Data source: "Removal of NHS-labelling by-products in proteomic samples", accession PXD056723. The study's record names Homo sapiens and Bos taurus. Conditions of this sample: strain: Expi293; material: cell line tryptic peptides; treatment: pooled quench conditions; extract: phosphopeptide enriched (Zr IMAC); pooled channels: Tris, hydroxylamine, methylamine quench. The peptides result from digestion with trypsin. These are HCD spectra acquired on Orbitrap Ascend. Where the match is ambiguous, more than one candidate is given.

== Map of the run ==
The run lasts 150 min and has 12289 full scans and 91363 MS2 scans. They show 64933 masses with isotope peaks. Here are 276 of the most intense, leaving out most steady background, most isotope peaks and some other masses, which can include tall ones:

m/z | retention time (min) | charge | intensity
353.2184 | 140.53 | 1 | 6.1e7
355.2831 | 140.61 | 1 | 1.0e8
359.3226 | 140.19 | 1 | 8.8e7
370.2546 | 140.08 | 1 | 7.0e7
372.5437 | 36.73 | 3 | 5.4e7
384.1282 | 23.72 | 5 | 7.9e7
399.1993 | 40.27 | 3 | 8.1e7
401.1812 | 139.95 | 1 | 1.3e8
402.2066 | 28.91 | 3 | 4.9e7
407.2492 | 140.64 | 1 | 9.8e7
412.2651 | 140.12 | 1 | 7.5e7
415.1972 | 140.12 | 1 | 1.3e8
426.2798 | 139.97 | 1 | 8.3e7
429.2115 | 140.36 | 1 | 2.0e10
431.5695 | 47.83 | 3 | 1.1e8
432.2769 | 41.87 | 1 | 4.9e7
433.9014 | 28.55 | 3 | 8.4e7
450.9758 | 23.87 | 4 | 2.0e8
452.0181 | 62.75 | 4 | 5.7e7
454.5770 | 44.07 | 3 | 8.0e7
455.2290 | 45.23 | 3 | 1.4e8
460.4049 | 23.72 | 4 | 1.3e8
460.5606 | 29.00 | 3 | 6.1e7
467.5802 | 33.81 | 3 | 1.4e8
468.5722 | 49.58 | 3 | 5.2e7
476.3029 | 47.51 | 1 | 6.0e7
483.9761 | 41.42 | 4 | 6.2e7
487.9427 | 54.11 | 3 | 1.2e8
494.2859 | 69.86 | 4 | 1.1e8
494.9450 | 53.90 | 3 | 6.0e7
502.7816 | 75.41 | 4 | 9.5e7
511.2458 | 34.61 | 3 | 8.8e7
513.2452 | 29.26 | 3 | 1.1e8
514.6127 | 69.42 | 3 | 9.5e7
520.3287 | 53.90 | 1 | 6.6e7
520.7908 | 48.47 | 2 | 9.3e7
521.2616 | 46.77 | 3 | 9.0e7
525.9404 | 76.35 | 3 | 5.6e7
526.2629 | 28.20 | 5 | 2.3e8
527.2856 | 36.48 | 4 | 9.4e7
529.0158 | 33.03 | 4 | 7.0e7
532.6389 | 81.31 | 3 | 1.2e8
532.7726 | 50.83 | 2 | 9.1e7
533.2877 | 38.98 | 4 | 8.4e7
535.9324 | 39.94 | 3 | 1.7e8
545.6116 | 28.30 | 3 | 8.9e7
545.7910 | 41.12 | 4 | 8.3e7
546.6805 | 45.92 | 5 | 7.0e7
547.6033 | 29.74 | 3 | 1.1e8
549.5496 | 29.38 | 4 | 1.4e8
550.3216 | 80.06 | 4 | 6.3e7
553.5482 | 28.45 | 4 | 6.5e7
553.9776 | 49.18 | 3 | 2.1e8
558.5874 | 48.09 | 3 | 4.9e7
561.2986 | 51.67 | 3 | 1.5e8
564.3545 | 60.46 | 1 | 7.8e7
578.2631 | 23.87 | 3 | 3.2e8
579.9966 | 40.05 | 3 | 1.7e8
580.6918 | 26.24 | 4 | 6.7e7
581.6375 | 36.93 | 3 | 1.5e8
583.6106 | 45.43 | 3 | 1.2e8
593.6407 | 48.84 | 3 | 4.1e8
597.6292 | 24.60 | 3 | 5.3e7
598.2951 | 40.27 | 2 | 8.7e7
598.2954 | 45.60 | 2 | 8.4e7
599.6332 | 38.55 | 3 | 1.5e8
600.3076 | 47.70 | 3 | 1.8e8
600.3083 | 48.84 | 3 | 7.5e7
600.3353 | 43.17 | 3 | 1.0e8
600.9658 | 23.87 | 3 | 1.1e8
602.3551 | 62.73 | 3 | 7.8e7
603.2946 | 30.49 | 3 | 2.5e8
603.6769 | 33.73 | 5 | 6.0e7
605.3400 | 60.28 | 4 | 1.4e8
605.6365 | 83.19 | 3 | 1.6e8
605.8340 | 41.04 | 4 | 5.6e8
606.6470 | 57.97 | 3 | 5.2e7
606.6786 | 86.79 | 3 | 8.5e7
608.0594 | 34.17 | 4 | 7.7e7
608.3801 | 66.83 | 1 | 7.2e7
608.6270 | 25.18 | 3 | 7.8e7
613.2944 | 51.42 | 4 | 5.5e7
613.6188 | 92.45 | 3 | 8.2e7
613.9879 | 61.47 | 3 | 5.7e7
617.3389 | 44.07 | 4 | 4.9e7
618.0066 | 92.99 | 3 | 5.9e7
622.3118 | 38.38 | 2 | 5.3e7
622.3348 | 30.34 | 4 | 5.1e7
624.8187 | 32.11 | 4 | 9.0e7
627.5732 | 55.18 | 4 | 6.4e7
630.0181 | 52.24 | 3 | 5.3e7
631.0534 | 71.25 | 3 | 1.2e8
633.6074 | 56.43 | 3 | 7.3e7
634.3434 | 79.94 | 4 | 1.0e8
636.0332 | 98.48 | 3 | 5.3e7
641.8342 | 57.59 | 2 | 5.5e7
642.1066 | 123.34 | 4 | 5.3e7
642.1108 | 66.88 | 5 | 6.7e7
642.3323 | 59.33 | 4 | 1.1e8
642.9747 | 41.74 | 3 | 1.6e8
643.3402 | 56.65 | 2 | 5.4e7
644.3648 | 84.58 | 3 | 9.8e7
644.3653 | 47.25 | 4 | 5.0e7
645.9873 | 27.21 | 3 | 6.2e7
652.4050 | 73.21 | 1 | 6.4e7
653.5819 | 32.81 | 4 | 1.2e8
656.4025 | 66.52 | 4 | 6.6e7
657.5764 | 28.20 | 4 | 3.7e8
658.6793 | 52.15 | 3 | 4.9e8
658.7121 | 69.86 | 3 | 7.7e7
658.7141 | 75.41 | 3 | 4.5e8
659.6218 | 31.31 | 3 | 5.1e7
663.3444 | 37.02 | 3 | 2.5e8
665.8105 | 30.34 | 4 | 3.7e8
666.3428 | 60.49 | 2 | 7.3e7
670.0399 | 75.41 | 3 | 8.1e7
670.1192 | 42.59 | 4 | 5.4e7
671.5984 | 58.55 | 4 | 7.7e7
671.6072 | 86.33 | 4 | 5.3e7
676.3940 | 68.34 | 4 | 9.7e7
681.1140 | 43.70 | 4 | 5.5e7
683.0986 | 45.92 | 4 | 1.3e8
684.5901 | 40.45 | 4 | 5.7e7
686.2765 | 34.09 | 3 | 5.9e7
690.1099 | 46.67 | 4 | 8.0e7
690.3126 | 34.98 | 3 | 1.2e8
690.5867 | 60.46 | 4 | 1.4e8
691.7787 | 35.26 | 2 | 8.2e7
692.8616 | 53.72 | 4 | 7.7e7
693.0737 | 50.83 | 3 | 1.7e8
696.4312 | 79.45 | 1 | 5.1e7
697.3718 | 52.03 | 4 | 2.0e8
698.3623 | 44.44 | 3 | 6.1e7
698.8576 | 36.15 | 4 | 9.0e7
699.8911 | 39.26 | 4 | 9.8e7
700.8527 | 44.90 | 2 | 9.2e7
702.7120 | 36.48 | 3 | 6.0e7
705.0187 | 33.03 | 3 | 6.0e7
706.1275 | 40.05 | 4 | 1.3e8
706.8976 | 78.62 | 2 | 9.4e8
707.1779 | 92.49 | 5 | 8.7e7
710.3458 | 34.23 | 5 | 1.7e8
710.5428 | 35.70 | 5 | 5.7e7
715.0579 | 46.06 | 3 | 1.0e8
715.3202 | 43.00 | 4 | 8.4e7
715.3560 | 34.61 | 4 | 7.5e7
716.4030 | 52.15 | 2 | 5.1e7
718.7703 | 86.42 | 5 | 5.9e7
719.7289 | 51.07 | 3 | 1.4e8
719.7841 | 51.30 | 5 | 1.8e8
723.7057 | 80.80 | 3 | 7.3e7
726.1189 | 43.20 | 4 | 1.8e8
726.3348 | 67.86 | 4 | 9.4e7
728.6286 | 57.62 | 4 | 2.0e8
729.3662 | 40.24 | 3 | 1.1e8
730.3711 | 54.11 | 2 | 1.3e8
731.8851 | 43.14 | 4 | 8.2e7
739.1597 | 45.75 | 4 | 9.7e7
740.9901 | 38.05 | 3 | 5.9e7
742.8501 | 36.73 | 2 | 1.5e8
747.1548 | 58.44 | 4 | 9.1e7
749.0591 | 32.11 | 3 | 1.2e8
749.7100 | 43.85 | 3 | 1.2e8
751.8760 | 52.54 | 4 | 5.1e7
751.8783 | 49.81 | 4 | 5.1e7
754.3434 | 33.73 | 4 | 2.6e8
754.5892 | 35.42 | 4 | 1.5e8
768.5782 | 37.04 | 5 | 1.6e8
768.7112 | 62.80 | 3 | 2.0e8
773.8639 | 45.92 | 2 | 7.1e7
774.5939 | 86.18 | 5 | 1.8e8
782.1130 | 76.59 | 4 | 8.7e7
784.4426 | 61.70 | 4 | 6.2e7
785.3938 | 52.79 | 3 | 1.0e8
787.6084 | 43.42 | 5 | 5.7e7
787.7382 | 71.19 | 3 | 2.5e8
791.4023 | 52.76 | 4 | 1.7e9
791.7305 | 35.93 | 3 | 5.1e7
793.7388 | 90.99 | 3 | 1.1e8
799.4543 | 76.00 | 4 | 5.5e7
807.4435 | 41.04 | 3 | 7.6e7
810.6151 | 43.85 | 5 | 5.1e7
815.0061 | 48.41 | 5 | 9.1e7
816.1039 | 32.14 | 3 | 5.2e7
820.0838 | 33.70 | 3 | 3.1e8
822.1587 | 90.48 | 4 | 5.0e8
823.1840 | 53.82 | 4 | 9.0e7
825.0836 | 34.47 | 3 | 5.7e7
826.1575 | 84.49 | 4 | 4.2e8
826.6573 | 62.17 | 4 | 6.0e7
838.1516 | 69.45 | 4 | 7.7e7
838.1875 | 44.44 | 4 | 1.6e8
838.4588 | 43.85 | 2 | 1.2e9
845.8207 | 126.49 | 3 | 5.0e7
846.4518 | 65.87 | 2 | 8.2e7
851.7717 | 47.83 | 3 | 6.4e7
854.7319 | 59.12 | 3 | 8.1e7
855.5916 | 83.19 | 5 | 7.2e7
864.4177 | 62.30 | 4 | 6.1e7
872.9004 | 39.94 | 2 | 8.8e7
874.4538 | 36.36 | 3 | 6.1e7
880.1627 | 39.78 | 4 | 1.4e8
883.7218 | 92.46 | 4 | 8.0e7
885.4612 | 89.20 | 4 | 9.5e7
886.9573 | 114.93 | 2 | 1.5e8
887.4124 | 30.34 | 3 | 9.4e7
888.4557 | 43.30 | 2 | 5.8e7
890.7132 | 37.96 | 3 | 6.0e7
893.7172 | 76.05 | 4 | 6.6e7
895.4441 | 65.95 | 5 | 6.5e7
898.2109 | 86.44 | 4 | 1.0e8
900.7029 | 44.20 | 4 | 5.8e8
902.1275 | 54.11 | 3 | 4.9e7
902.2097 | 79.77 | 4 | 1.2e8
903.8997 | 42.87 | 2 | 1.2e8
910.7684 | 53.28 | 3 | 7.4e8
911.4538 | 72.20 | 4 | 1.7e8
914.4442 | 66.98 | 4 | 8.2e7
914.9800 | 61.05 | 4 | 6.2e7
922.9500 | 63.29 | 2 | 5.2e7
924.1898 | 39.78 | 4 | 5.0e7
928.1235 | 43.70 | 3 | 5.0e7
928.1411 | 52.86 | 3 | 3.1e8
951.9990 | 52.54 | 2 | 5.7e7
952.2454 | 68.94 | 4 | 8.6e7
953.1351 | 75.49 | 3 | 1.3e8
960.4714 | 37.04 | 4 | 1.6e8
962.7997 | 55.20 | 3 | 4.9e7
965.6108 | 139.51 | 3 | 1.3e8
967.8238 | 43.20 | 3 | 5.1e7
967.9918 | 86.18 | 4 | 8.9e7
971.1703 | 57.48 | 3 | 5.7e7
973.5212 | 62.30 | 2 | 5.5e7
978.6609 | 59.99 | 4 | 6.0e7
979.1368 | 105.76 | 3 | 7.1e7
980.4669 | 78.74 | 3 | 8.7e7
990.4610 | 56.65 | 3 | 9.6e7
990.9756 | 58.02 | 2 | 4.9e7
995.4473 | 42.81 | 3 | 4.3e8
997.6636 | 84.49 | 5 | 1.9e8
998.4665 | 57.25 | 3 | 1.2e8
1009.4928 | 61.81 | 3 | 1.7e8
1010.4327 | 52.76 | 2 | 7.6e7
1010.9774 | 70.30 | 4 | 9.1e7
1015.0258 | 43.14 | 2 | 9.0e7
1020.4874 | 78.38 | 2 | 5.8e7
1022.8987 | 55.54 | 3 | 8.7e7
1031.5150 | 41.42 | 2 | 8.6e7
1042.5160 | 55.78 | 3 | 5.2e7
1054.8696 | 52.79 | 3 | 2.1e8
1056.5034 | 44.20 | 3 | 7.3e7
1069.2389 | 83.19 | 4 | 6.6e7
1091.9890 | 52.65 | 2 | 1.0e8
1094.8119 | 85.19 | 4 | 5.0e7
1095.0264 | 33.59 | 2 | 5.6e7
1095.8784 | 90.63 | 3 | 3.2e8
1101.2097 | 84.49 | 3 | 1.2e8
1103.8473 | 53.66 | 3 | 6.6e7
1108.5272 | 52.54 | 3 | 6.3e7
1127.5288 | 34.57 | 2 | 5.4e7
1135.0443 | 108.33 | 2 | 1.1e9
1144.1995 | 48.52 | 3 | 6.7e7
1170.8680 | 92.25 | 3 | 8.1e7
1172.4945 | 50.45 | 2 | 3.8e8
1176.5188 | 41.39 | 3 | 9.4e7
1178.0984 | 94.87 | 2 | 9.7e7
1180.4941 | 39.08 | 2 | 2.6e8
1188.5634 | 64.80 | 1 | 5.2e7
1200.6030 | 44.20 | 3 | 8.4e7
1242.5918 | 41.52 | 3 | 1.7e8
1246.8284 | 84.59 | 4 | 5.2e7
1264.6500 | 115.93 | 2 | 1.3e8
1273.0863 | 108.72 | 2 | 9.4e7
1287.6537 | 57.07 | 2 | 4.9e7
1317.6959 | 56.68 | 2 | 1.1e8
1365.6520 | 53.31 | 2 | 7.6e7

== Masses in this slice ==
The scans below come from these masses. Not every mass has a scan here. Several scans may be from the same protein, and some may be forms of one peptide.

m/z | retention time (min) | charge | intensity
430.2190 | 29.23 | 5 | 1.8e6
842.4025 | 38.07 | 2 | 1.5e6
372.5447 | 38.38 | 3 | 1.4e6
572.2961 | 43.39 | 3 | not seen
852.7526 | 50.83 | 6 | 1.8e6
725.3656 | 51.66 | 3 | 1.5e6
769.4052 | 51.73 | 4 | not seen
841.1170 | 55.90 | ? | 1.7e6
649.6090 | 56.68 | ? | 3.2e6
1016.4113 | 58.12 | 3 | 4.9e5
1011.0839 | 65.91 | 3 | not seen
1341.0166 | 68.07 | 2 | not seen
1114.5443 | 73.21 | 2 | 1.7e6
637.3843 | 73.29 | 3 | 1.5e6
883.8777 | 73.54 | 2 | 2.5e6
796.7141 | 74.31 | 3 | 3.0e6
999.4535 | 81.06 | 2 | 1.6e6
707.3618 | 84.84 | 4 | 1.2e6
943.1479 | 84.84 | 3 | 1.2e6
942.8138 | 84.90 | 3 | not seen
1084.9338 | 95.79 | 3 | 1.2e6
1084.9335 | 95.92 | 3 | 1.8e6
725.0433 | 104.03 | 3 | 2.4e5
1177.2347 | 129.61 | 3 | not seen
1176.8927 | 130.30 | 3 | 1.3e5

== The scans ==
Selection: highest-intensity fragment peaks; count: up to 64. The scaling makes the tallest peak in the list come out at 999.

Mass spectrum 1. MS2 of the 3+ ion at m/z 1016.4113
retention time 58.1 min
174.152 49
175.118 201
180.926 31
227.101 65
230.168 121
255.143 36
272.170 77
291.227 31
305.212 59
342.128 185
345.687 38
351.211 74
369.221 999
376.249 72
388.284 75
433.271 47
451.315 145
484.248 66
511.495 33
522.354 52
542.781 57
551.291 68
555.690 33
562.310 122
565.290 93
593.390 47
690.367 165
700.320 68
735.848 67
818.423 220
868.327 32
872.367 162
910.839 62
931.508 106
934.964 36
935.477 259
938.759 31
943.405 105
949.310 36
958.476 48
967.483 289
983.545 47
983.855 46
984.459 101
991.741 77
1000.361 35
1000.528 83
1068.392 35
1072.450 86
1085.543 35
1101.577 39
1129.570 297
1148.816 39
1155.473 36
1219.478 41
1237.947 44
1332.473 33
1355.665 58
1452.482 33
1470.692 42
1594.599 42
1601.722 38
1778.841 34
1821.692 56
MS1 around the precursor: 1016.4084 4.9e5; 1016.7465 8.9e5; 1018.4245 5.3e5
Ranking:
1) [+304.2071]-AGEQQLS[+79.9663]EPEDMEM[+15.9949]EAGDTDDPPR: very strong
Peak annotations: {"y(1)": 175.118, "int. EP": 227.101, "y(2)-NH3": 255.143, "y(2)": 272.170, "cleaved tag": 305.212, "int. PED": 342.128, "y(3)-H2O": 351.211, "y(3)": 369.221, "b(1)": 376.249, "b(2)": 433.271, "y(4)": 484.248, "b(3)": 562.310, "b(4)": 690.367, "y(6)": 700.320, "b(5)": 818.423, "y(8)": 872.367, "y(16)^2": 910.839, "b(6)": 931.508, "y(9)": 943.405, "b(7)-H3PO4": 1000.528, "y(10)": 1072.450, "b(8)-H3PO4": 1129.570, "y(11)": 1219.478, "b(10)-H3PO4": 1355.665, "b(11)-H3PO4": 1470.692, "y(14)": 1594.599, "b(12)-H3PO4": 1601.722}

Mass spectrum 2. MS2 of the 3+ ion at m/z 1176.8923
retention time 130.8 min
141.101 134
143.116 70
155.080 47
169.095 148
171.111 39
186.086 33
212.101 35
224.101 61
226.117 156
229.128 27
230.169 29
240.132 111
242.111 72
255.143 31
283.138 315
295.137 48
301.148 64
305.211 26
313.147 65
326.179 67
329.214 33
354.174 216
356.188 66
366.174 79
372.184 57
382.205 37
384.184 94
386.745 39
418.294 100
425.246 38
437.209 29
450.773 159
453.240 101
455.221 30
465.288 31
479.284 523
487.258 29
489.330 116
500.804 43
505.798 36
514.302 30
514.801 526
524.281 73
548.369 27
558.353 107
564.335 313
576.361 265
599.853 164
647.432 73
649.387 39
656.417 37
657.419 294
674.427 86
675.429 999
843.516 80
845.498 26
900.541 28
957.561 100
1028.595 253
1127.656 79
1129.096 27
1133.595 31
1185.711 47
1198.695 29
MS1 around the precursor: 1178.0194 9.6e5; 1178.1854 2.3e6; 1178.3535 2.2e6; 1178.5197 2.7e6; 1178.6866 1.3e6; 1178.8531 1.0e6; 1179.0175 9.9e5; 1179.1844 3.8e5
Ranking: no confident match

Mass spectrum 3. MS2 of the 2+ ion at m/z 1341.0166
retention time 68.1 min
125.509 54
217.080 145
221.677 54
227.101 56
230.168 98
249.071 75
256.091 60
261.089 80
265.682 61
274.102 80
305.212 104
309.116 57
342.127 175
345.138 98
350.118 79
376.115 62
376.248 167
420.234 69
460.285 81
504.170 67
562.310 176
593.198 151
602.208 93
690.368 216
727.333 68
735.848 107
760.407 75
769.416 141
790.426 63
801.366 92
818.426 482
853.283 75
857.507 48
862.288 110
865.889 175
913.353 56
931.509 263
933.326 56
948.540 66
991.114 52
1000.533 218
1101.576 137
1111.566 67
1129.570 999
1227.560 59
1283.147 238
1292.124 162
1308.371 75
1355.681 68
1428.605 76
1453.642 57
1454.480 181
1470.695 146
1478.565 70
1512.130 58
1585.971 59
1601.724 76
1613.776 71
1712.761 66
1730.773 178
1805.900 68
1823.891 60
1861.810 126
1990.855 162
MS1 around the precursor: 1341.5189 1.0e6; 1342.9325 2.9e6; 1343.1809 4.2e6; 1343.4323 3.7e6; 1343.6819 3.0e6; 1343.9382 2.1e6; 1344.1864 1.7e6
Relative to scan 1, the neutral mass is about 366.19 Da lighter. Shared peaks include scan 1's b(1), b(3), b(4), b(5) and b(6). Moved by the same mass: that scan's y(11) to 853.283 (y(8) here).
Ranking:
1) [+304.2071]-AGEQQLS[+79.9663]EPEDMEMEAGDTDD: very strong
Peak annotations: {"int. DT": 217.080, "int. EP": 227.101, "y(2)": 249.071, "int. GDT-H2O": 256.091, "int. ME": 261.089, "int. GDT": 274.102, "cleaved tag": 305.212, "int. PED": 342.127, "int. AGDT": 345.138, "y(3)": 350.118, "int. EDM": 376.115, "b(1)": 376.248, "b(3)": 562.310, "y(6)": 593.198, "int. PEDME": 602.208, "b(4)": 690.368, "a(5)": 790.426, "b(5)": 818.426, "y(8)": 853.283, "b(6)": 931.509, "b(7)-H3PO4": 1000.533, "b(8)-H3PO4": 1129.570, "b(10)": 1453.642, "y(13)": 1454.480, "b(11)-H3PO4": 1470.695, "b(12)-H3PO4": 1601.724, "b(13)-H3PO4": 1730.773, "b(14)-H3PO4": 1861.810, "b(15)-H3PO4": 1990.855}

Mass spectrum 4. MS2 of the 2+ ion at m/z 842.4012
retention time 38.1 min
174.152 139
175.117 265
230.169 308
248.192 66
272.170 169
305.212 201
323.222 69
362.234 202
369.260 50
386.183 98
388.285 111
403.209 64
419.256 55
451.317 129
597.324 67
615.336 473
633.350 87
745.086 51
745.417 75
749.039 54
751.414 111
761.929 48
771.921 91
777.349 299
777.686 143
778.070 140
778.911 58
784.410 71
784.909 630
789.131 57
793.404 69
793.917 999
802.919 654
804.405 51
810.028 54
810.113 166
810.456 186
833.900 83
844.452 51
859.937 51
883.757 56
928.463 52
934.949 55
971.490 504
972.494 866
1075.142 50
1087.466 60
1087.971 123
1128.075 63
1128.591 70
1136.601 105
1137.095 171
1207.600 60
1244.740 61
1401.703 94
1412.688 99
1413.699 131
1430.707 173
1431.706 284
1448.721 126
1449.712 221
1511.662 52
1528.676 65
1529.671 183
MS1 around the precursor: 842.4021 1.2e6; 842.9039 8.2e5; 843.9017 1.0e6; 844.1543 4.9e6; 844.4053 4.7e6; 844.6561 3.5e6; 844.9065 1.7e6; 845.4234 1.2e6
Ranking:
1) [+304.2071]-GPSS[+79.9663]PPTTTAPMR: moderate
2) [+304.2071]-GPS[+79.9663]SPPTTTAPMR: very weak
Positional isomers that this scan does not fully resolve.
Peak annotations for the first candidate: {"y(1)": 175.117, "b(1)": 362.234, "y(3)-NH3": 386.183, "y(3)": 403.209, "b(4)-H3PO4": 615.336, "prec-NH3^2": 833.900, "y(9)": 971.490}

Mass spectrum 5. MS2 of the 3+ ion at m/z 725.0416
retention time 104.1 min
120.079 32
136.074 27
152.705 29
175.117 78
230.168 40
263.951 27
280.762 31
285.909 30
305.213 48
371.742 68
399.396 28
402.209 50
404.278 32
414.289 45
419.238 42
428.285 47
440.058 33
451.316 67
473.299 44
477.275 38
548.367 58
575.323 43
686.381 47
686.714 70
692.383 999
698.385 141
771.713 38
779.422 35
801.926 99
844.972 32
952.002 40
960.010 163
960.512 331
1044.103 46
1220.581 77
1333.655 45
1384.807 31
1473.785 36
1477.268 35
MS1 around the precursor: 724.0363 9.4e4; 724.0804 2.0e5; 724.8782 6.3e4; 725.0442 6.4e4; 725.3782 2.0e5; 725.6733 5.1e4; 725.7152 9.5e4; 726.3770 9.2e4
Ranking:
1) [+304.2071]-VS[+79.9663]IRLPSTSGSEGVPFR: very strong
Peak annotations: {"imm(F)": 120.079, "y(1)": 175.117, "cleaved tag": 305.213, "b(4)-H3PO4^2": 371.742, "y(3)-NH3": 402.209, "b(1)": 404.278, "y(3)": 419.238, "b(5)-H3PO4^2": 428.285, "b(2)-H3PO4": 473.299, "b(5)^2": 477.275, "y(5)": 575.323, "prec-H3PO4^3": 692.383, "b(13)-H3PO4^2": 779.422, "y(15)^2": 801.926, "y(12)": 1220.581, "y(13)": 1333.655}

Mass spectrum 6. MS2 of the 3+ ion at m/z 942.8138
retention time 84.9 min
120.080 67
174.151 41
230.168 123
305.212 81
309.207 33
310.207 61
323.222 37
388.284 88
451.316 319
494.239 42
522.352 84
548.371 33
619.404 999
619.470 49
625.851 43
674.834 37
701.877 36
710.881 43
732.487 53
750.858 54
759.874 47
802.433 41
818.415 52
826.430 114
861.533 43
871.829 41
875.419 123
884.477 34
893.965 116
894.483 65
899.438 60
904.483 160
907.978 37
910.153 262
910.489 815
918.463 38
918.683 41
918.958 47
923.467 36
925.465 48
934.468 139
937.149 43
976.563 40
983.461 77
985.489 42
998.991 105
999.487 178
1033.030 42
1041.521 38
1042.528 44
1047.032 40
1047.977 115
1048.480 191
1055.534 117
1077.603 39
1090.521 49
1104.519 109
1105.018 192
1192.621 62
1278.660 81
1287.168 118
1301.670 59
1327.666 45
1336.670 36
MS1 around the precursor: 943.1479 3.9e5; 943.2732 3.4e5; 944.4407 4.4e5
Ranking:
1) [+304.2071]-RRSDSTLFS[+79.9663]TVDTDEIPAK[+304.2071]: weak
2) [+304.2071]-RRSDSTLFST[+79.9663]VDTDEIPAK[+304.2071]: very weak
3) [+304.2071]-RRSDS[+79.9663]TLFSTVDTDEIPAK[+304.2071]: very weak
Positional isomers that this scan does not fully resolve.
Peak annotations for the first candidate: {"imm(F)": 120.080, "cleaved tag": 305.212, "b(2)^2": 309.207, "y(3)^2": 310.207, "y(1)": 451.316, "y(2)": 522.352, "y(3)": 619.404, "y(4)": 732.487, "b(12)-H3PO4^2": 826.430, "y(5)": 861.533, "b(12)^2": 875.419, "prec-H3PO4^3": 910.153, "prec-H3PO4^3 iso1": 910.489, "b(14)-H3PO4^2": 934.468, "y(6)": 976.563, "b(14)^2": 983.461, "b(15)-H3PO4^2": 998.991, "b(15)-H3PO4^2 iso1": 999.487, "b(15)^2": 1047.977, "b(15)^2 iso1": 1048.480, "b(16)-H3PO4^2": 1055.534, "y(7)": 1077.603, "b(16)^2": 1104.519, "b(16)^2 iso1": 1105.018, "y(8)": 1192.621}

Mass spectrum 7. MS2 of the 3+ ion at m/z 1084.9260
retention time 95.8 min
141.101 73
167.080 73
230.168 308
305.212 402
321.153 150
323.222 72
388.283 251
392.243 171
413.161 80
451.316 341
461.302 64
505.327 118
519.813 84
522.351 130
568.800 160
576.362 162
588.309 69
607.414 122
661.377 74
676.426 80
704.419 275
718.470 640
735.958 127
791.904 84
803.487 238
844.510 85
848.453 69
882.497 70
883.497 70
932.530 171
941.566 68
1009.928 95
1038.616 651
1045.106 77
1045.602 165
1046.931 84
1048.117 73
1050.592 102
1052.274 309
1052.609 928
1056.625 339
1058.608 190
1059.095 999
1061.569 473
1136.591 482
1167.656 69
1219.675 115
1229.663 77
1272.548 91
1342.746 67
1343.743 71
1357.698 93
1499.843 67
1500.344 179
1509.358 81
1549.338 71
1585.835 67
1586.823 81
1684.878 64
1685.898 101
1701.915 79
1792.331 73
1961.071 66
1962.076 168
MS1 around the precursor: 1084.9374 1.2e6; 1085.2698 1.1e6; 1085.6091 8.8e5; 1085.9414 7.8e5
Ranking:
1) [+304.2071]-SLAQVEEPAIENVK[+304.2071]PPGS[+79.9663]PVAK[+304.2071]: very strong
Peak annotations: {"cleaved tag": 305.212, "b(1)": 392.243, "y(1)": 451.316, "b(2)": 505.327, "y(8)-H3PO4^2": 519.813, "y(2)": 522.351, "y(8)^2": 568.800, "b(3)": 576.362, "a(4)": 676.426, "b(4)": 704.419, "y(4)": 718.470, "y(9)-H3PO4^2": 735.958, "b(5)": 803.487, "y(6)-H3PO4": 844.510, "y(11)-H2O^2": 882.497, "b(6)": 932.530, "y(7)-H3PO4": 941.566, "y(8)-H3PO4": 1038.616, "b(14)-NH3^2": 1050.592, "prec-H3PO4^3": 1052.274, "prec-H3PO4^3 iso1": 1052.609, "b(14)^2": 1059.095, "b(7)": 1061.569, "y(8)": 1136.591, "b(9)": 1229.663, "b(10)": 1342.746, "b(10) iso1": 1343.743, "b(20)-NH3^2": 1357.698, "b(12)": 1585.835, "b(13)": 1684.878}

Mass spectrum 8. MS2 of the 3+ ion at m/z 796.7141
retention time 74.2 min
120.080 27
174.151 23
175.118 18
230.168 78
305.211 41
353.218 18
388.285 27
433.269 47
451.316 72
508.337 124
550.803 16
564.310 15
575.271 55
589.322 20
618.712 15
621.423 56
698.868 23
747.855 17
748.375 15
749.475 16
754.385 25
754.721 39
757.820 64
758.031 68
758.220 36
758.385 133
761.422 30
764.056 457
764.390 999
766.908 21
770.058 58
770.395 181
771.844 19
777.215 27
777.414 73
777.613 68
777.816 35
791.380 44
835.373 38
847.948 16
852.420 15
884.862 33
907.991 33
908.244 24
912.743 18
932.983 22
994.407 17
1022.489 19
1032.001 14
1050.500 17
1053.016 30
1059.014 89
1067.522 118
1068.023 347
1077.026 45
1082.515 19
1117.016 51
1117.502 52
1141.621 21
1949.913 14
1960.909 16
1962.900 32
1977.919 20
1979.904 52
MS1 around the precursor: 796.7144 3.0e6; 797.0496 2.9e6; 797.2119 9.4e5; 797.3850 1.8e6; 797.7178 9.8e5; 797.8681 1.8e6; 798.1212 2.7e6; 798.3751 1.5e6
Ranking:
1) [+304.2071]-QS[+79.9663]SSSRDDNMFQIGK[+304.2071]: very weak
2) [+304.2071]-QSS[+79.9663]SSRDDNMFQIGK[+304.2071]: very weak
3) [+304.2071]-QSSSS[+79.9663]RDDNMFQIGK[+304.2071]: very weak
4) [+304.2071]-QSSS[+79.9663]SRDDNMFQIGK[+304.2071]: very weak
Positional isomers that this scan does not fully resolve.
Peak annotations for the first candidate: {"imm(F)": 120.080, "cleaved tag": 305.211, "b(1)": 433.269, "y(1)": 451.316, "y(2)": 508.337, "b(8)-H3PO4^2": 575.271, "b(3)-H3PO4": 589.322, "y(3)": 621.423, "y(4)": 749.475, "prec-H3PO4^3": 764.056, "y(10)^2": 764.390, "b(12)-H3PO4^2": 835.373, "y(7)": 1141.621}

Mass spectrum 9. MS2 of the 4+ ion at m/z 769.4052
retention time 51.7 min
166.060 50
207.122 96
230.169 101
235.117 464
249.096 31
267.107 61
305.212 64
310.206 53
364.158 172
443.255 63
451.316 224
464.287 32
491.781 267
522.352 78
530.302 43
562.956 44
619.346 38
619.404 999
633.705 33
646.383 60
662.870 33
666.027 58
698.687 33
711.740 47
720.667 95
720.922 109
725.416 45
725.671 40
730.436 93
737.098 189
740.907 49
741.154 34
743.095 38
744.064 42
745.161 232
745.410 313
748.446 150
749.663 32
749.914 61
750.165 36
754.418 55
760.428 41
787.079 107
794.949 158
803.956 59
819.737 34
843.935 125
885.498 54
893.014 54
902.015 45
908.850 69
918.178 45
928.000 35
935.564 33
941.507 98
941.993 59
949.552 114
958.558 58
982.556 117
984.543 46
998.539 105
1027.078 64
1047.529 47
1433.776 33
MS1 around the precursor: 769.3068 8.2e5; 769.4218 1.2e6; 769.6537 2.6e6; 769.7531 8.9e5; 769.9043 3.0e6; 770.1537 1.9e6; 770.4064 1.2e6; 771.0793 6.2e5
Ranking: no reliable match

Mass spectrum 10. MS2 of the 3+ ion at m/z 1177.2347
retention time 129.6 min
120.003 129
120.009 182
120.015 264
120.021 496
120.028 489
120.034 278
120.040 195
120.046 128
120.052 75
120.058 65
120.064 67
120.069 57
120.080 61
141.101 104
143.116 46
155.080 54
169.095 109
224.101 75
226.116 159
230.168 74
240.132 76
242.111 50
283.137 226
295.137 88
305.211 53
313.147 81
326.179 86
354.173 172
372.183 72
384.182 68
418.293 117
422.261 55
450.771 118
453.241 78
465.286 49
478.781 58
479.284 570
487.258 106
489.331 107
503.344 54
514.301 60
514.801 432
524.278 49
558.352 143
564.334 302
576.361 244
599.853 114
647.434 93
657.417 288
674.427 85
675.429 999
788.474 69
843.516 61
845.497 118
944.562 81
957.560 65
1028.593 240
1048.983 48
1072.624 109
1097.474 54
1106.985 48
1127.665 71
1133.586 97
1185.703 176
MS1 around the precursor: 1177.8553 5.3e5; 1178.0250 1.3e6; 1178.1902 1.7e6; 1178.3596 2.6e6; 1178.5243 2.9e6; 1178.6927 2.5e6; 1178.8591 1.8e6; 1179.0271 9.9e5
Ranking: not identified

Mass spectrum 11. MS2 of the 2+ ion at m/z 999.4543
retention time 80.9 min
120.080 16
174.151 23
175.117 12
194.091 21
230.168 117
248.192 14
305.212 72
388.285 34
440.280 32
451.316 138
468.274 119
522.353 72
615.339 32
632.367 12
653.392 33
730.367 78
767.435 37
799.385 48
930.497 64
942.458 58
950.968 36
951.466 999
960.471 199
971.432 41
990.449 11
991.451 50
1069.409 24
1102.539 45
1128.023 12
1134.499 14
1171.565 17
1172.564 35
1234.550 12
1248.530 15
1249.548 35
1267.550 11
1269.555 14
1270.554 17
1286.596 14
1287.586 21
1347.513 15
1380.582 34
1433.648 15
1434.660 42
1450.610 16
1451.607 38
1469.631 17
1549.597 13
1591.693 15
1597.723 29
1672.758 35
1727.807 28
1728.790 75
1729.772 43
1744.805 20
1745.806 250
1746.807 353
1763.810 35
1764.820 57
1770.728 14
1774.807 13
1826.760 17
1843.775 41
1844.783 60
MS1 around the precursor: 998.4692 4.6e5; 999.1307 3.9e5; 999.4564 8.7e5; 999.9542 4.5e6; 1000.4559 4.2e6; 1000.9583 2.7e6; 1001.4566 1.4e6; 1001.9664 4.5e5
Ranking:
1) [+304.2071]-YFNS[+79.9663]GDYNMAK[+304.2071]: very strong
Peak annotations: {"imm(F)": 120.080, "cleaved tag": 305.212, "a(1)": 440.280, "y(1)": 451.316, "b(1)": 468.274, "y(2)": 522.353, "b(2)": 615.339, "y(3)": 653.392, "y(4)": 767.435, "y(5)": 930.497, "prec-H2O^2": 990.449, "y(7)": 1102.539, "y(8)-H3PO4": 1171.565}

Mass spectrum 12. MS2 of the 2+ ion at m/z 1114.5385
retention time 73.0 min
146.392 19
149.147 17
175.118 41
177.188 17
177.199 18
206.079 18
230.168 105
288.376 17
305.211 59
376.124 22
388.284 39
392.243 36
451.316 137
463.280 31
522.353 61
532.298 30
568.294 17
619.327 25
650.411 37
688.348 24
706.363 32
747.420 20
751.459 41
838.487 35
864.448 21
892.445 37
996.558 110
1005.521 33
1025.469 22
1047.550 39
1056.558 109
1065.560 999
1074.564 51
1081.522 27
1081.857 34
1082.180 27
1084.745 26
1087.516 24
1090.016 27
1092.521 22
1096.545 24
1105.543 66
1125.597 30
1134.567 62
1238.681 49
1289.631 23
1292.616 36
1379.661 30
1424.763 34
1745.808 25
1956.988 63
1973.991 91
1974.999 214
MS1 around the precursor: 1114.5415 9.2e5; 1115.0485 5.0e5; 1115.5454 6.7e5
Ranking:
1) [+304.2071]-SAS[+79.9663]SSWLEGTSTQAK[+304.2071]: weak
2) [+304.2071]-SASS[+79.9663]SWLEGTSTQAK[+304.2071]: very weak
3) [+304.2071]-SASSS[+79.9663]WLEGTSTQAK[+304.2071]: very weak
Positional isomers that this scan does not fully resolve.
Peak annotations for the first candidate: {"cleaved tag": 305.211, "b(1)": 392.243, "y(1)": 451.316, "b(2)": 463.280, "y(2)": 522.353, "b(3)-H3PO4": 532.298, "b(4)-H3PO4": 619.327, "y(3)": 650.411, "b(5)-H3PO4": 706.363, "y(4)": 751.459, "y(5)": 838.487, "b(6)-H3PO4": 892.445, "y(7)": 996.558, "b(7)-H3PO4": 1005.521, "prec-H3PO4^2": 1065.560, "prec-H2O^2": 1105.543, "y(8)": 1125.597, "b(8)-H3PO4": 1134.567, "y(9)": 1238.681, "b(11)-H3PO4": 1379.661, "y(10)": 1424.763}

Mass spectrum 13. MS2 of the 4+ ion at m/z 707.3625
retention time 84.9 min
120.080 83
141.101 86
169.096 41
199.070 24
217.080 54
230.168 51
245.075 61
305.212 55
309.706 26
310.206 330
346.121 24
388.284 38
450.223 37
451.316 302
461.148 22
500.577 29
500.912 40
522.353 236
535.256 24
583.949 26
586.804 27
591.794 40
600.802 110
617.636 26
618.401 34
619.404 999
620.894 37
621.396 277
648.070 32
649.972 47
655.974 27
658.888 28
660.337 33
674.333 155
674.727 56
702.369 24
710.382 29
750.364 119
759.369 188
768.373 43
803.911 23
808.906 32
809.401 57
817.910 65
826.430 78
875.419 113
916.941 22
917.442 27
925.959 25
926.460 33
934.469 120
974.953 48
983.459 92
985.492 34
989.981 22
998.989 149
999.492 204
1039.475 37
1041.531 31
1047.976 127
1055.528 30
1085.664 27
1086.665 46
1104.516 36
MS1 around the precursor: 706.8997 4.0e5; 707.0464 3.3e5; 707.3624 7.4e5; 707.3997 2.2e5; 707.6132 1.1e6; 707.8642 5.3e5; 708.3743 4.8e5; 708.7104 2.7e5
Ranking:
1) [+304.2071]-RRS[+79.9663]DSTLFSTVDTDEIPAK[+304.2071]: weak
2) [+304.2071]-RRSDS[+79.9663]TLFSTVDTDEIPAK[+304.2071]: very weak
3) [+304.2071]-RRSDST[+79.9663]LFSTVDTDEIPAK[+304.2071]: very weak
Positional isomers that this scan does not fully resolve.
Peak annotations for the first candidate: {"imm(F)": 120.080, "int. PA-CO": 141.101, "int. PA": 169.096, "int. DT-H2O": 199.070, "int. DT": 217.080, "int. DE": 245.075, "cleaved tag": 305.212, "y(3)^2": 310.206, "int. TDE": 346.121, "b(4)^2": 450.223, "y(1)": 451.316, "int. DTDE": 461.148, "y(2)": 522.353, "b(6)-H2O^2": 535.256, "b(12)^3": 583.949, "b(7)-H2O^2": 591.794, "b(7)^2": 600.802, "b(13)^3": 617.636, "y(3)": 619.404, "b(14)^3": 655.974, "b(8)^2": 674.333, "b(10)-H2O^2": 759.369, "b(10)^2": 768.373, "b(11)-H2O^2": 808.906, "b(11)-NH3^2": 809.401, "b(11)^2": 817.910, "b(12)-H3PO4^2": 826.430, "b(12)^2": 875.419, "b(13)-H2O^2": 916.941, "b(13)-H2O^2 iso1": 917.442, "b(14)-H3PO4^2": 934.469, "b(14)-NH3^2": 974.953, "b(14)^2": 983.459, "b(15)-H3PO4^2": 998.989, "b(15)-H3PO4^2 iso1": 999.492, "b(15)-NH3^2": 1039.475, "b(15)^2": 1047.976, "b(16)-H3PO4^2": 1055.528, "b(16)^2": 1104.516}

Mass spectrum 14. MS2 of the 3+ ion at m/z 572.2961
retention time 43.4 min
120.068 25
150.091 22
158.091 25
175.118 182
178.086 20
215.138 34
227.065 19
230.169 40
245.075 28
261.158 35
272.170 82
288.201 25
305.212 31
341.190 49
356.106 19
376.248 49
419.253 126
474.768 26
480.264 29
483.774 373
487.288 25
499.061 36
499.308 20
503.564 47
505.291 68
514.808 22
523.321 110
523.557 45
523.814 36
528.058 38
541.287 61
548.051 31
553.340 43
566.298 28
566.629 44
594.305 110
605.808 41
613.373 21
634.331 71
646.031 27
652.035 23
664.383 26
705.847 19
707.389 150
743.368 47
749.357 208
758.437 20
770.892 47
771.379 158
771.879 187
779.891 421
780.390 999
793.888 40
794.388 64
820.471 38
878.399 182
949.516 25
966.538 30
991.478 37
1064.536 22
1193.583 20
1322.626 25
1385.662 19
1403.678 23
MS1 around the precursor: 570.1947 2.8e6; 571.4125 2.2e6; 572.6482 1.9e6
Ranking:
1) [+304.2071]-ATDSFHTELHPR: moderate
Peak annotations: {"y(1)-NH3": 158.091, "y(1)": 175.118, "y(2)": 272.170, "cleaved tag": 305.212, "b(1)": 376.248, "y(4)-NH3": 505.291, "prec-H2O^3": 566.298, "prec-NH3^3": 566.629, "y(5)-NH3": 634.331, "b(11)^2": 770.892, "b(7)": 1064.536, "b(8)": 1193.583, "y(11)-NH3": 1322.626}

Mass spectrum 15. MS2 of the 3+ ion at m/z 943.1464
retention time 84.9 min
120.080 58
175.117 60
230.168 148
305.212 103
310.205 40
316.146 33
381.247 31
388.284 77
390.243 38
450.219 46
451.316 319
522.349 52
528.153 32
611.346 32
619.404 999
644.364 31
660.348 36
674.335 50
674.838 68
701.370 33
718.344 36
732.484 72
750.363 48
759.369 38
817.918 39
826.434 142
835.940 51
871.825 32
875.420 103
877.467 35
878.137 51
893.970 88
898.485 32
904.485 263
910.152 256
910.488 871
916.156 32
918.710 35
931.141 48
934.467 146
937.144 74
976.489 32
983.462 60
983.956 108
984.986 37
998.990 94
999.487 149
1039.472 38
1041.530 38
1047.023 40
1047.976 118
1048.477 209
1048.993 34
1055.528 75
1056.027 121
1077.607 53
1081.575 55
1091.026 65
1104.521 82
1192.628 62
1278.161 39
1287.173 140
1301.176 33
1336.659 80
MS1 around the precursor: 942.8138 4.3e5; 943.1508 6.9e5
Ranking:
1) [+304.2071]-RRS[+79.9663]DSTLFSTVDTDEIPAK[+304.2071] picked at isotope +1: weak
2) [+304.2071]-RRSDS[+79.9663]TLFSTVDTDEIPAK[+304.2071] picked at isotope +1: very weak
3) [+304.2071]-RRSDSTLFS[+79.9663]TVDTDEIPAK[+304.2071] picked at isotope +1: very weak
4) [+304.2071]-RRSDST[+79.9663]LFSTVDTDEIPAK[+304.2071] picked at isotope +1: very weak
Positional isomers that this scan does not fully resolve.
Peak annotations for the first candidate: {"imm(F)": 120.080, "cleaved tag": 305.212, "y(3)^2": 310.205, "int. TVD": 316.146, "b(4)^2": 450.219, "y(1)": 451.316, "y(2)": 522.349, "y(3)": 619.404, "b(8)^2": 674.335, "b(8)^2 iso1": 674.838, "y(4)": 732.484, "b(10)-H2O^2": 759.369, "b(12)-H3PO4^2": 826.434, "b(12)^2": 875.420, "prec-H3PO4^3": 910.152, "prec-H3PO4^3 iso1": 910.488, "b(14)-H3PO4^2": 934.467, "prec-NH3^3": 937.144, "b(14)^2": 983.462, "b(14)^2 iso1": 983.956, "b(15)-H3PO4^2": 998.990, "b(15)-H3PO4^2 iso1": 999.487, "b(15)-NH3^2": 1039.472, "b(15)^2": 1047.976, "b(15)^2 iso1": 1048.477, "b(16)-H3PO4^2": 1055.528, "b(16)-H3PO4^2 iso1": 1056.027, "y(7)": 1077.607, "b(16)^2": 1104.521, "y(8)": 1192.628}

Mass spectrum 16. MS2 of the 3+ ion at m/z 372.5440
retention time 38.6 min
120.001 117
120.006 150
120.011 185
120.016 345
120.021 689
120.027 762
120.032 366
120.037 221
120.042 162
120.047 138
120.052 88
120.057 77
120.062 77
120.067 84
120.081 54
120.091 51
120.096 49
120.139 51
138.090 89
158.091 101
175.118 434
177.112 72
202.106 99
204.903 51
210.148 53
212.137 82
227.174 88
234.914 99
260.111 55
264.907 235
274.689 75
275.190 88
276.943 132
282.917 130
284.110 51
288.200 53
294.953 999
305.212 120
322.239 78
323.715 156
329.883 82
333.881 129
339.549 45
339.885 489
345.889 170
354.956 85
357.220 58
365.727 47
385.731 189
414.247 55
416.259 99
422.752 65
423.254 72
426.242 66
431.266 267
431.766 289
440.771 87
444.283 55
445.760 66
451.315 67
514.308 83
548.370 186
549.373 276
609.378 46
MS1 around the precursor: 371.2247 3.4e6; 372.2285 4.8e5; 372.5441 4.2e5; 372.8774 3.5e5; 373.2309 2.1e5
Ranking: none found

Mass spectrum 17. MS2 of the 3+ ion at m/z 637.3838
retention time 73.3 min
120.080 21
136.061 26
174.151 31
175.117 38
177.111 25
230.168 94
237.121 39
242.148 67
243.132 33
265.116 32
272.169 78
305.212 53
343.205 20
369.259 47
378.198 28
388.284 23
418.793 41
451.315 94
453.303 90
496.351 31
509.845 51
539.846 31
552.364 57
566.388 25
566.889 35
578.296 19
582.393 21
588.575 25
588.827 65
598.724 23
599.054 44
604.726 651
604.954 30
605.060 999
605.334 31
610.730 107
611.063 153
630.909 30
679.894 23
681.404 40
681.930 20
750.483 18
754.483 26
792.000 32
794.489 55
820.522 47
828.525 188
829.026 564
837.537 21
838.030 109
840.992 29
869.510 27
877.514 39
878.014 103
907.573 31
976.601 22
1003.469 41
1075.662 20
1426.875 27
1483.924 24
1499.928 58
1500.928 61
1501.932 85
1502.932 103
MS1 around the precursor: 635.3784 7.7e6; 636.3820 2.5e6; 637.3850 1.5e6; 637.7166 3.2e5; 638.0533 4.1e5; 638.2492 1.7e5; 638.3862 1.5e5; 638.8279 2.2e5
Ranking:
1) [+304.2071]-K[+304.2071]VS[+79.9663]IIETK[+304.2071]: very strong
Peak annotations: {"cleaved tag": 305.212, "b(1)^2": 369.259, "b(2)^2": 418.793, "y(1)": 451.315, "b(3)-H3PO4^2": 453.303, "b(4)-H3PO4^2": 509.845, "y(2)": 552.364, "b(5)-H3PO4^2": 566.388, "prec-H3PO4^3": 604.726, "prec-H3PO4^3 iso1": 605.060, "b(6)-H3PO4^2": 630.909, "b(6)^2": 679.894, "y(3)": 681.404, "y(4)": 794.489, "y(5)": 907.573, "y(6)-H3PO4": 976.601, "y(7)-H3PO4": 1075.662}

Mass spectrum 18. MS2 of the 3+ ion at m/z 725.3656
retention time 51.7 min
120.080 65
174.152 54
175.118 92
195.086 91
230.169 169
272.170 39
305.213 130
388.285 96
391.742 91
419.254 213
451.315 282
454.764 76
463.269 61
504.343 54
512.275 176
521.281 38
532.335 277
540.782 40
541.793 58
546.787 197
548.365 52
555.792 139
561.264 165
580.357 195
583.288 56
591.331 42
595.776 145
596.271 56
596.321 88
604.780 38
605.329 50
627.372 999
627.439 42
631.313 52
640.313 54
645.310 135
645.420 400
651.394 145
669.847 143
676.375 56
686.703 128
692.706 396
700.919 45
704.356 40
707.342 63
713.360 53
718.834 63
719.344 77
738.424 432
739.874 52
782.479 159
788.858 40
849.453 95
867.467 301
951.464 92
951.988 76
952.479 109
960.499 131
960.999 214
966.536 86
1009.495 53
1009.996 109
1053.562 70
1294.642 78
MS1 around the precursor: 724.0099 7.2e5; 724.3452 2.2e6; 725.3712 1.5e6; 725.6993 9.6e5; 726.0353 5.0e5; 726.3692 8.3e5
Ranking:
1) [+304.2071]-NIIHGS[+79.9663]DSVESAEK[+304.2071]: very strong
Peak annotations: {"int. HG": 195.086, "cleaved tag": 305.213, "b(4)^2": 391.742, "b(1)": 419.254, "y(1)": 451.315, "b(6)-H3PO4^2": 454.764, "a(2)": 504.343, "b(7)-H3PO4^2": 512.275, "b(2)": 532.335, "b(8)-H3PO4^2": 555.792, "b(7)^2": 561.264, "y(2)": 580.357, "b(8)-H2O^2": 595.776, "b(8)-NH3^2": 596.271, "b(8)^2": 604.780, "b(9)-H3PO4^2": 605.329, "b(9)-H2O^2": 645.310, "b(3)": 645.420, "y(3)": 651.394, "b(10)-H3PO4^2": 669.847, "prec-H3PO4^3": 692.706, "b(11)-H3PO4^2": 713.360, "b(10)^2": 718.834, "y(4)": 738.424, "b(4)": 782.479, "b(12)-H2O^2": 788.858, "y(5)-H2O": 849.453, "y(5)": 867.467, "y(6)": 966.536, "y(7)": 1053.562, "y(10)-H3PO4": 1294.642}

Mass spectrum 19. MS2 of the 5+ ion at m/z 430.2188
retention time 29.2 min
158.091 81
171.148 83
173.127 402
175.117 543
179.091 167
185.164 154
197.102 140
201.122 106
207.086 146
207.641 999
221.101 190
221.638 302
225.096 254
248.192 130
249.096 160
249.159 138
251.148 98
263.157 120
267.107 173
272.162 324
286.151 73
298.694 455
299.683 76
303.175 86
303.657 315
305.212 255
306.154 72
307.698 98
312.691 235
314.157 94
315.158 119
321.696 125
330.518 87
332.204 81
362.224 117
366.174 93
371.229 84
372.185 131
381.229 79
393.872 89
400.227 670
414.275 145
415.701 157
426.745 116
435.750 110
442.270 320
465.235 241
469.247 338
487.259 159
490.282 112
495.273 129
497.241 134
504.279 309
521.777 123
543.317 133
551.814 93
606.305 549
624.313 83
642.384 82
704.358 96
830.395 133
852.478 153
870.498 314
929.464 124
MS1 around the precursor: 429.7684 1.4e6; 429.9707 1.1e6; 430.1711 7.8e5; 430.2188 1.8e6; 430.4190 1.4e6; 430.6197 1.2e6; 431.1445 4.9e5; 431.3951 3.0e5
Ranking:
1) [+304.2071]-HTVVEHLVSHHS[+79.9663]PQR: strong
Peak annotations: {"y(1)-NH3": 158.091, "int. TV-CO": 173.127, "y(1)": 175.117, "int. SH-CO": 197.102, "int. TV": 201.122, "int. SH-H2O": 207.086, "b(1)^2": 221.638, "int. SH": 225.096, "int. EH-H2O": 249.096, "int. HL": 251.148, "b(2)-H2O^2": 263.157, "int. EH": 267.107, "b(2)^2": 272.162, "y(2)-NH3": 286.151, "y(2)": 303.175, "y(5)-H3PO4^2": 303.657, "cleaved tag": 305.212, "b(3)-H2O^2": 312.691, "b(3)^2": 321.696, "b(4)-H2O^2": 362.224, "int. VEH": 366.174, "b(4)^2": 371.229, "y(6)-H3PO4^2": 372.185, "y(3)": 400.227, "a(1)": 414.275, "y(7)-H3PO4^2": 415.701, "b(5)-H2O^2": 426.745, "b(5)^2": 435.750, "b(1)": 442.270, "y(8)-H3PO4^2": 465.235, "y(4)-H3PO4": 469.247, "b(6)-H2O^2": 495.273, "b(6)^2": 504.279, "y(9)-H3PO4^2": 521.777, "b(2)": 543.317, "b(7)-H2O^2": 551.814, "y(5)-H3PO4": 606.305, "b(3)": 642.384, "y(12)-H3PO4^2": 704.358, "y(7)-H3PO4": 830.395, "b(5)-H2O": 852.478, "b(5)": 870.498, "y(8)-H3PO4": 929.464}

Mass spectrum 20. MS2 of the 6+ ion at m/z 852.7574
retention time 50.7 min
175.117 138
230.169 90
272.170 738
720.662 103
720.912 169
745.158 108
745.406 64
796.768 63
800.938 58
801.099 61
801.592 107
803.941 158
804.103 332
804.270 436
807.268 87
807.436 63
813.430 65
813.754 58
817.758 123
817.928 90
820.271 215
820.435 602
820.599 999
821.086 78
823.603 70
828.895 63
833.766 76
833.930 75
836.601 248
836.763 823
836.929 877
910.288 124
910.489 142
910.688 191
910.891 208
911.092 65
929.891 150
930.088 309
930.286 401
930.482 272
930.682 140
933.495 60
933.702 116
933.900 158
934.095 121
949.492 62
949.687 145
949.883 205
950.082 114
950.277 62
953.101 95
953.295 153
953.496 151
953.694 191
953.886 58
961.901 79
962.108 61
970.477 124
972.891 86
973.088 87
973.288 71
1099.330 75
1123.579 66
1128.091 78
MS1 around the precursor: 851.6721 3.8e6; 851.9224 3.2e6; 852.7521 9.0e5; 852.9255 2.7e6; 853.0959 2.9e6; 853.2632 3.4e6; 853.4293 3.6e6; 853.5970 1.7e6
Ranking: unidentified

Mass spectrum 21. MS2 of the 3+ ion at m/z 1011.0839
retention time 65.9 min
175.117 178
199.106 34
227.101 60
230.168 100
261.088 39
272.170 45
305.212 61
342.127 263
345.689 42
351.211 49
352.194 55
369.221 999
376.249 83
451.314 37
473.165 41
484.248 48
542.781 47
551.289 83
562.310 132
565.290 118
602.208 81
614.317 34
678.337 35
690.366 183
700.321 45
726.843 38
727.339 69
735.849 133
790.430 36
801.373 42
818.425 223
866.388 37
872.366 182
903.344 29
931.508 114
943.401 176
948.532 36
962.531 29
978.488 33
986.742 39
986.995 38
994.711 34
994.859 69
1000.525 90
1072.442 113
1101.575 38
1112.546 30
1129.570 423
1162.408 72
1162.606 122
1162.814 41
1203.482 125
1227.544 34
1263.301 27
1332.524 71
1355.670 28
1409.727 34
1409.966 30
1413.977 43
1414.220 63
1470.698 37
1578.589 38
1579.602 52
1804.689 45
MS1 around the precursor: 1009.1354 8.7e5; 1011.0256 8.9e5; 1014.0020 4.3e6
Relative to scan 1, the neutral mass is about 15.98 Da lighter. Recurring here: that scan's y(1), y(2), y(3), y(4), y(6), y(8), y(9) and y(10). Shifted by that mass: that scan's y(11) to 1203.482, y(14) to 1578.589.
Ranking:
1) [+304.2071]-AGEQQLS[+79.9663]EPEDMEMEAGDTDDPPR: very strong
Peak annotations: {"y(1)": 175.117, "int. EP-CO": 199.106, "int. EP": 227.101, "int. ME": 261.088, "y(2)": 272.170, "cleaved tag": 305.212, "int. PED": 342.127, "y(3)-H2O": 351.211, "y(3)-NH3": 352.194, "y(3)": 369.221, "b(1)": 376.249, "int. PEDM": 473.165, "y(4)": 484.248, "b(3)": 562.310, "int. PEDME": 602.208, "b(4)": 690.366, "y(6)": 700.321, "a(5)": 790.430, "b(5)": 818.425, "y(8)": 872.366, "b(6)": 931.508, "y(9)": 943.401, "b(7)-H3PO4": 1000.525, "y(10)": 1072.442, "b(8)-H3PO4": 1129.570, "y(11)": 1203.482, "b(8)": 1227.544, "y(12)": 1332.524, "b(10)-H3PO4": 1355.670, "b(11)-H3PO4": 1470.698, "y(14)": 1578.589, "y(14) iso1": 1579.602, "y(16)": 1804.689}

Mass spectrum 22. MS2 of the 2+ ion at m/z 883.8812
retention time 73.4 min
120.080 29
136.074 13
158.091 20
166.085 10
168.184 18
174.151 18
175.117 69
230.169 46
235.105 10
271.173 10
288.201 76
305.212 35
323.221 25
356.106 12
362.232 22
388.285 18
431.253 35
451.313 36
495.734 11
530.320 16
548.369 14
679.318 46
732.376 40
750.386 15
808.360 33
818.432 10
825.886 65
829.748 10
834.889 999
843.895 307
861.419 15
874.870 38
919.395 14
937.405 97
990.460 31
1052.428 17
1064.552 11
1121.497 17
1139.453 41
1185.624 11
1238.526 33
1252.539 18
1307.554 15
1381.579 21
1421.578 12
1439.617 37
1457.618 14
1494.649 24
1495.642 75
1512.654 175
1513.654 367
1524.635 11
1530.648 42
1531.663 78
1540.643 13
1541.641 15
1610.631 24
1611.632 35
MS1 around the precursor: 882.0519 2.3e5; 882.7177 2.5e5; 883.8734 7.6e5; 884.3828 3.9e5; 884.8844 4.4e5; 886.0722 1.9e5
Ranking:
1) [+304.2071]-GS[+79.9663]VSDEEMMELR: very strong
Peak annotations: {"y(1)-NH3": 158.091, "y(1)": 175.117, "y(2)-NH3": 271.173, "y(2)": 288.201, "cleaved tag": 305.212, "b(1)": 362.232, "b(2)-H3PO4": 431.253, "b(3)-H3PO4": 530.320, "y(5)": 679.318, "b(5)-H3PO4": 732.376, "y(6)": 808.360, "prec-H3PO4^2": 834.889, "b(6)-H3PO4": 861.419, "prec-H2O^2": 874.870, "y(7)-H2O": 919.395, "y(7)": 937.405, "b(7)-H3PO4": 990.460, "y(8)": 1052.428, "b(8)-H3PO4": 1121.497, "y(9)": 1139.453, "y(10)": 1238.526, "b(9)-H3PO4": 1252.539, "y(11)-H3PO4": 1307.554, "b(10)-H3PO4": 1381.579, "b(11)-H3PO4": 1494.649}

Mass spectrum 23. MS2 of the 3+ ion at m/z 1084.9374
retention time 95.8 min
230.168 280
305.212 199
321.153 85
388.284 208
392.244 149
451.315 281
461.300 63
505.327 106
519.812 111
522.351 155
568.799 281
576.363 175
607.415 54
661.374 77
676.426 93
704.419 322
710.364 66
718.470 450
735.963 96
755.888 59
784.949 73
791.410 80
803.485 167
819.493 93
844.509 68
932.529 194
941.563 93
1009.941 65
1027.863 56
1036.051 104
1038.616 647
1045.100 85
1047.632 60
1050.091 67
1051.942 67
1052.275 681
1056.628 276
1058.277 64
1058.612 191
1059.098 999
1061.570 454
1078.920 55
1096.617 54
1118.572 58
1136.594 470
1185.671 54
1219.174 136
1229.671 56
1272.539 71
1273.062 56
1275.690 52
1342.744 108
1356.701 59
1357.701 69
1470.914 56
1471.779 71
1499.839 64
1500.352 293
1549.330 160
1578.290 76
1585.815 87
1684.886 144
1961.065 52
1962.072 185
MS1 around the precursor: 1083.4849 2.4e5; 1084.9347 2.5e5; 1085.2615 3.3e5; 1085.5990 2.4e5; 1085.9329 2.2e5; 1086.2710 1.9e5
The same precursor as scan 7 and at about the same time. Shared peaks include that scan's b(12), b(13), b(14)^2, y(1), y(2), y(4), y(8) and y(8)^2.
Ranking:
1) [+304.2071]-SLAQVEEPAIENVK[+304.2071]PPGS[+79.9663]PVAK[+304.2071]: very strong
Peak annotations: {"cleaved tag": 305.212, "b(1)": 392.244, "y(1)": 451.315, "b(2)": 505.327, "y(8)-H3PO4^2": 519.812, "y(2)": 522.351, "y(8)^2": 568.799, "b(3)": 576.363, "a(4)": 676.426, "b(4)": 704.419, "y(4)": 718.470, "y(9)-H3PO4^2": 735.963, "y(9)^2": 784.949, "b(5)": 803.485, "y(6)-H3PO4": 844.509, "b(6)": 932.529, "y(7)-H3PO4": 941.563, "y(8)-H3PO4": 1038.616, "y(15)-H3PO4^2": 1047.632, "b(14)-H2O^2": 1050.091, "prec-H3PO4^3": 1052.275, "b(14)^2": 1059.098, "b(7)": 1061.570, "prec-H2O^3": 1078.920, "y(15)^2": 1096.617, "y(8)-H2O": 1118.572, "y(8)": 1136.594, "b(18)-H3PO4^2": 1219.174, "b(9)": 1229.671, "b(10)": 1342.744, "b(20)-NH3^2": 1357.701, "y(9)-H3PO4": 1470.914, "b(11)": 1471.779, "b(12)": 1585.815, "b(13)": 1684.886}

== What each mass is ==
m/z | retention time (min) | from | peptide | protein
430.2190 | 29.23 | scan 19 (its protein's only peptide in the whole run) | [+304.2071]-HTVVEHLVSHHS[+79.9663]PQR | ZNF362 (rests on one peptide)
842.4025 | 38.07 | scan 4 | [+304.2071]-GPSS[+79.9663]PPTTTAPMR (site uncertain) | MCM9
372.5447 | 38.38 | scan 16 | unlabelled | -
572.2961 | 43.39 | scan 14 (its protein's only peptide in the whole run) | [+304.2071]-ATDSFHTELHPR (uncertain) | DKKL1, if the peptide is right (rests on one peptide)
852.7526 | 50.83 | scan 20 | unlabelled | -
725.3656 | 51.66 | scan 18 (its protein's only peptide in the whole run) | [+304.2071]-NIIHGS[+79.9663]DSVESAEK[+304.2071] | NME1 (or a close relative) (rests on one peptide)
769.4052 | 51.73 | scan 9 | unlabelled | -
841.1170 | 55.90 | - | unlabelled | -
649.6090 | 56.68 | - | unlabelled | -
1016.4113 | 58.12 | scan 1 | [+304.2071]-AGEQQLS[+79.9663]EPEDMEM[+15.9949]EAGDTDDPPR | USP7
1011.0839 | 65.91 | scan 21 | [+304.2071]-AGEQQLS[+79.9663]EPEDMEMEAGDTDDPPR | USP7
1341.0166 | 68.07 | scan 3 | [+304.2071]-AGEQQLS[+79.9663]EPEDMEMEAGDTDD | USP7
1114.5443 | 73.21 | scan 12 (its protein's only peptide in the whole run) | [+304.2071]-SAS[+79.9663]SSWLEGTSTQAK[+304.2071] (site uncertain) | PPP1R12C (rests on one peptide)
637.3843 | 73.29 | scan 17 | [+304.2071]-K[+304.2071]VS[+79.9663]IIETK[+304.2071] | SENP2
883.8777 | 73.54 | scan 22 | [+304.2071]-GS[+79.9663]VSDEEMMELR | LCP1
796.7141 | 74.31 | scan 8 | [+304.2071]-QS[+79.9663]SSSRDDNMFQIGK[+304.2071] (site uncertain) | SUB1
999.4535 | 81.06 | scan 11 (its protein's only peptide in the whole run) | [+304.2071]-YFNS[+79.9663]GDYNMAK[+304.2071] | cAMP-regulated phosphoprotein 19 (A0A3Q1NDP8) (rests on one peptide)
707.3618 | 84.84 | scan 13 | [+304.2071]-RRS[+79.9663]DSTLFSTVDTDEIPAK[+304.2071] (site uncertain) | SENP2
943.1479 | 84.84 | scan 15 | [+304.2071]-RRS[+79.9663]DSTLFSTVDTDEIPAK[+304.2071] picked at isotope +1 (site uncertain) | SENP2
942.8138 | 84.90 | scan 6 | [+304.2071]-RRSDSTLFS[+79.9663]TVDTDEIPAK[+304.2071] (site uncertain) | SENP2
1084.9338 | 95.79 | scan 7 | [+304.2071]-SLAQVEEPAIENVK[+304.2071]PPGS[+79.9663]PVAK[+304.2071] | MCM9
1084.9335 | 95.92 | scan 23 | [+304.2071]-SLAQVEEPAIENVK[+304.2071]PPGS[+79.9663]PVAK[+304.2071] | MCM9
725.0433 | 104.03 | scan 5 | [+304.2071]-VS[+79.9663]IRLPSTSGSEGVPFR | EPHA2
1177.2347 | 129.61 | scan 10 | unlabelled | -
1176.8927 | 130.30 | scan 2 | unlabelled | -

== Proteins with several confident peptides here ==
- Scans 1, 3 and 21: 2 peptides of Ubiquitin carboxyl-terminal hydrolase 7 (USP7, Q93009). These scans cover residues 12-35 of its 1102 residues.
- Scans 4, 7 and 23: 2 peptides of DNA helicase MCM9 (MCM9, Q9NXL9). These scans cover residues 898-919 and 1085-1097 of its 1143 residues.
- Scans 6, 13, 15 and 17: 2 peptides of Sentrin-specific protease 2 (SENP2, Q9HC62). These scans cover residues 30-48 and 342-349 of its 589 residues.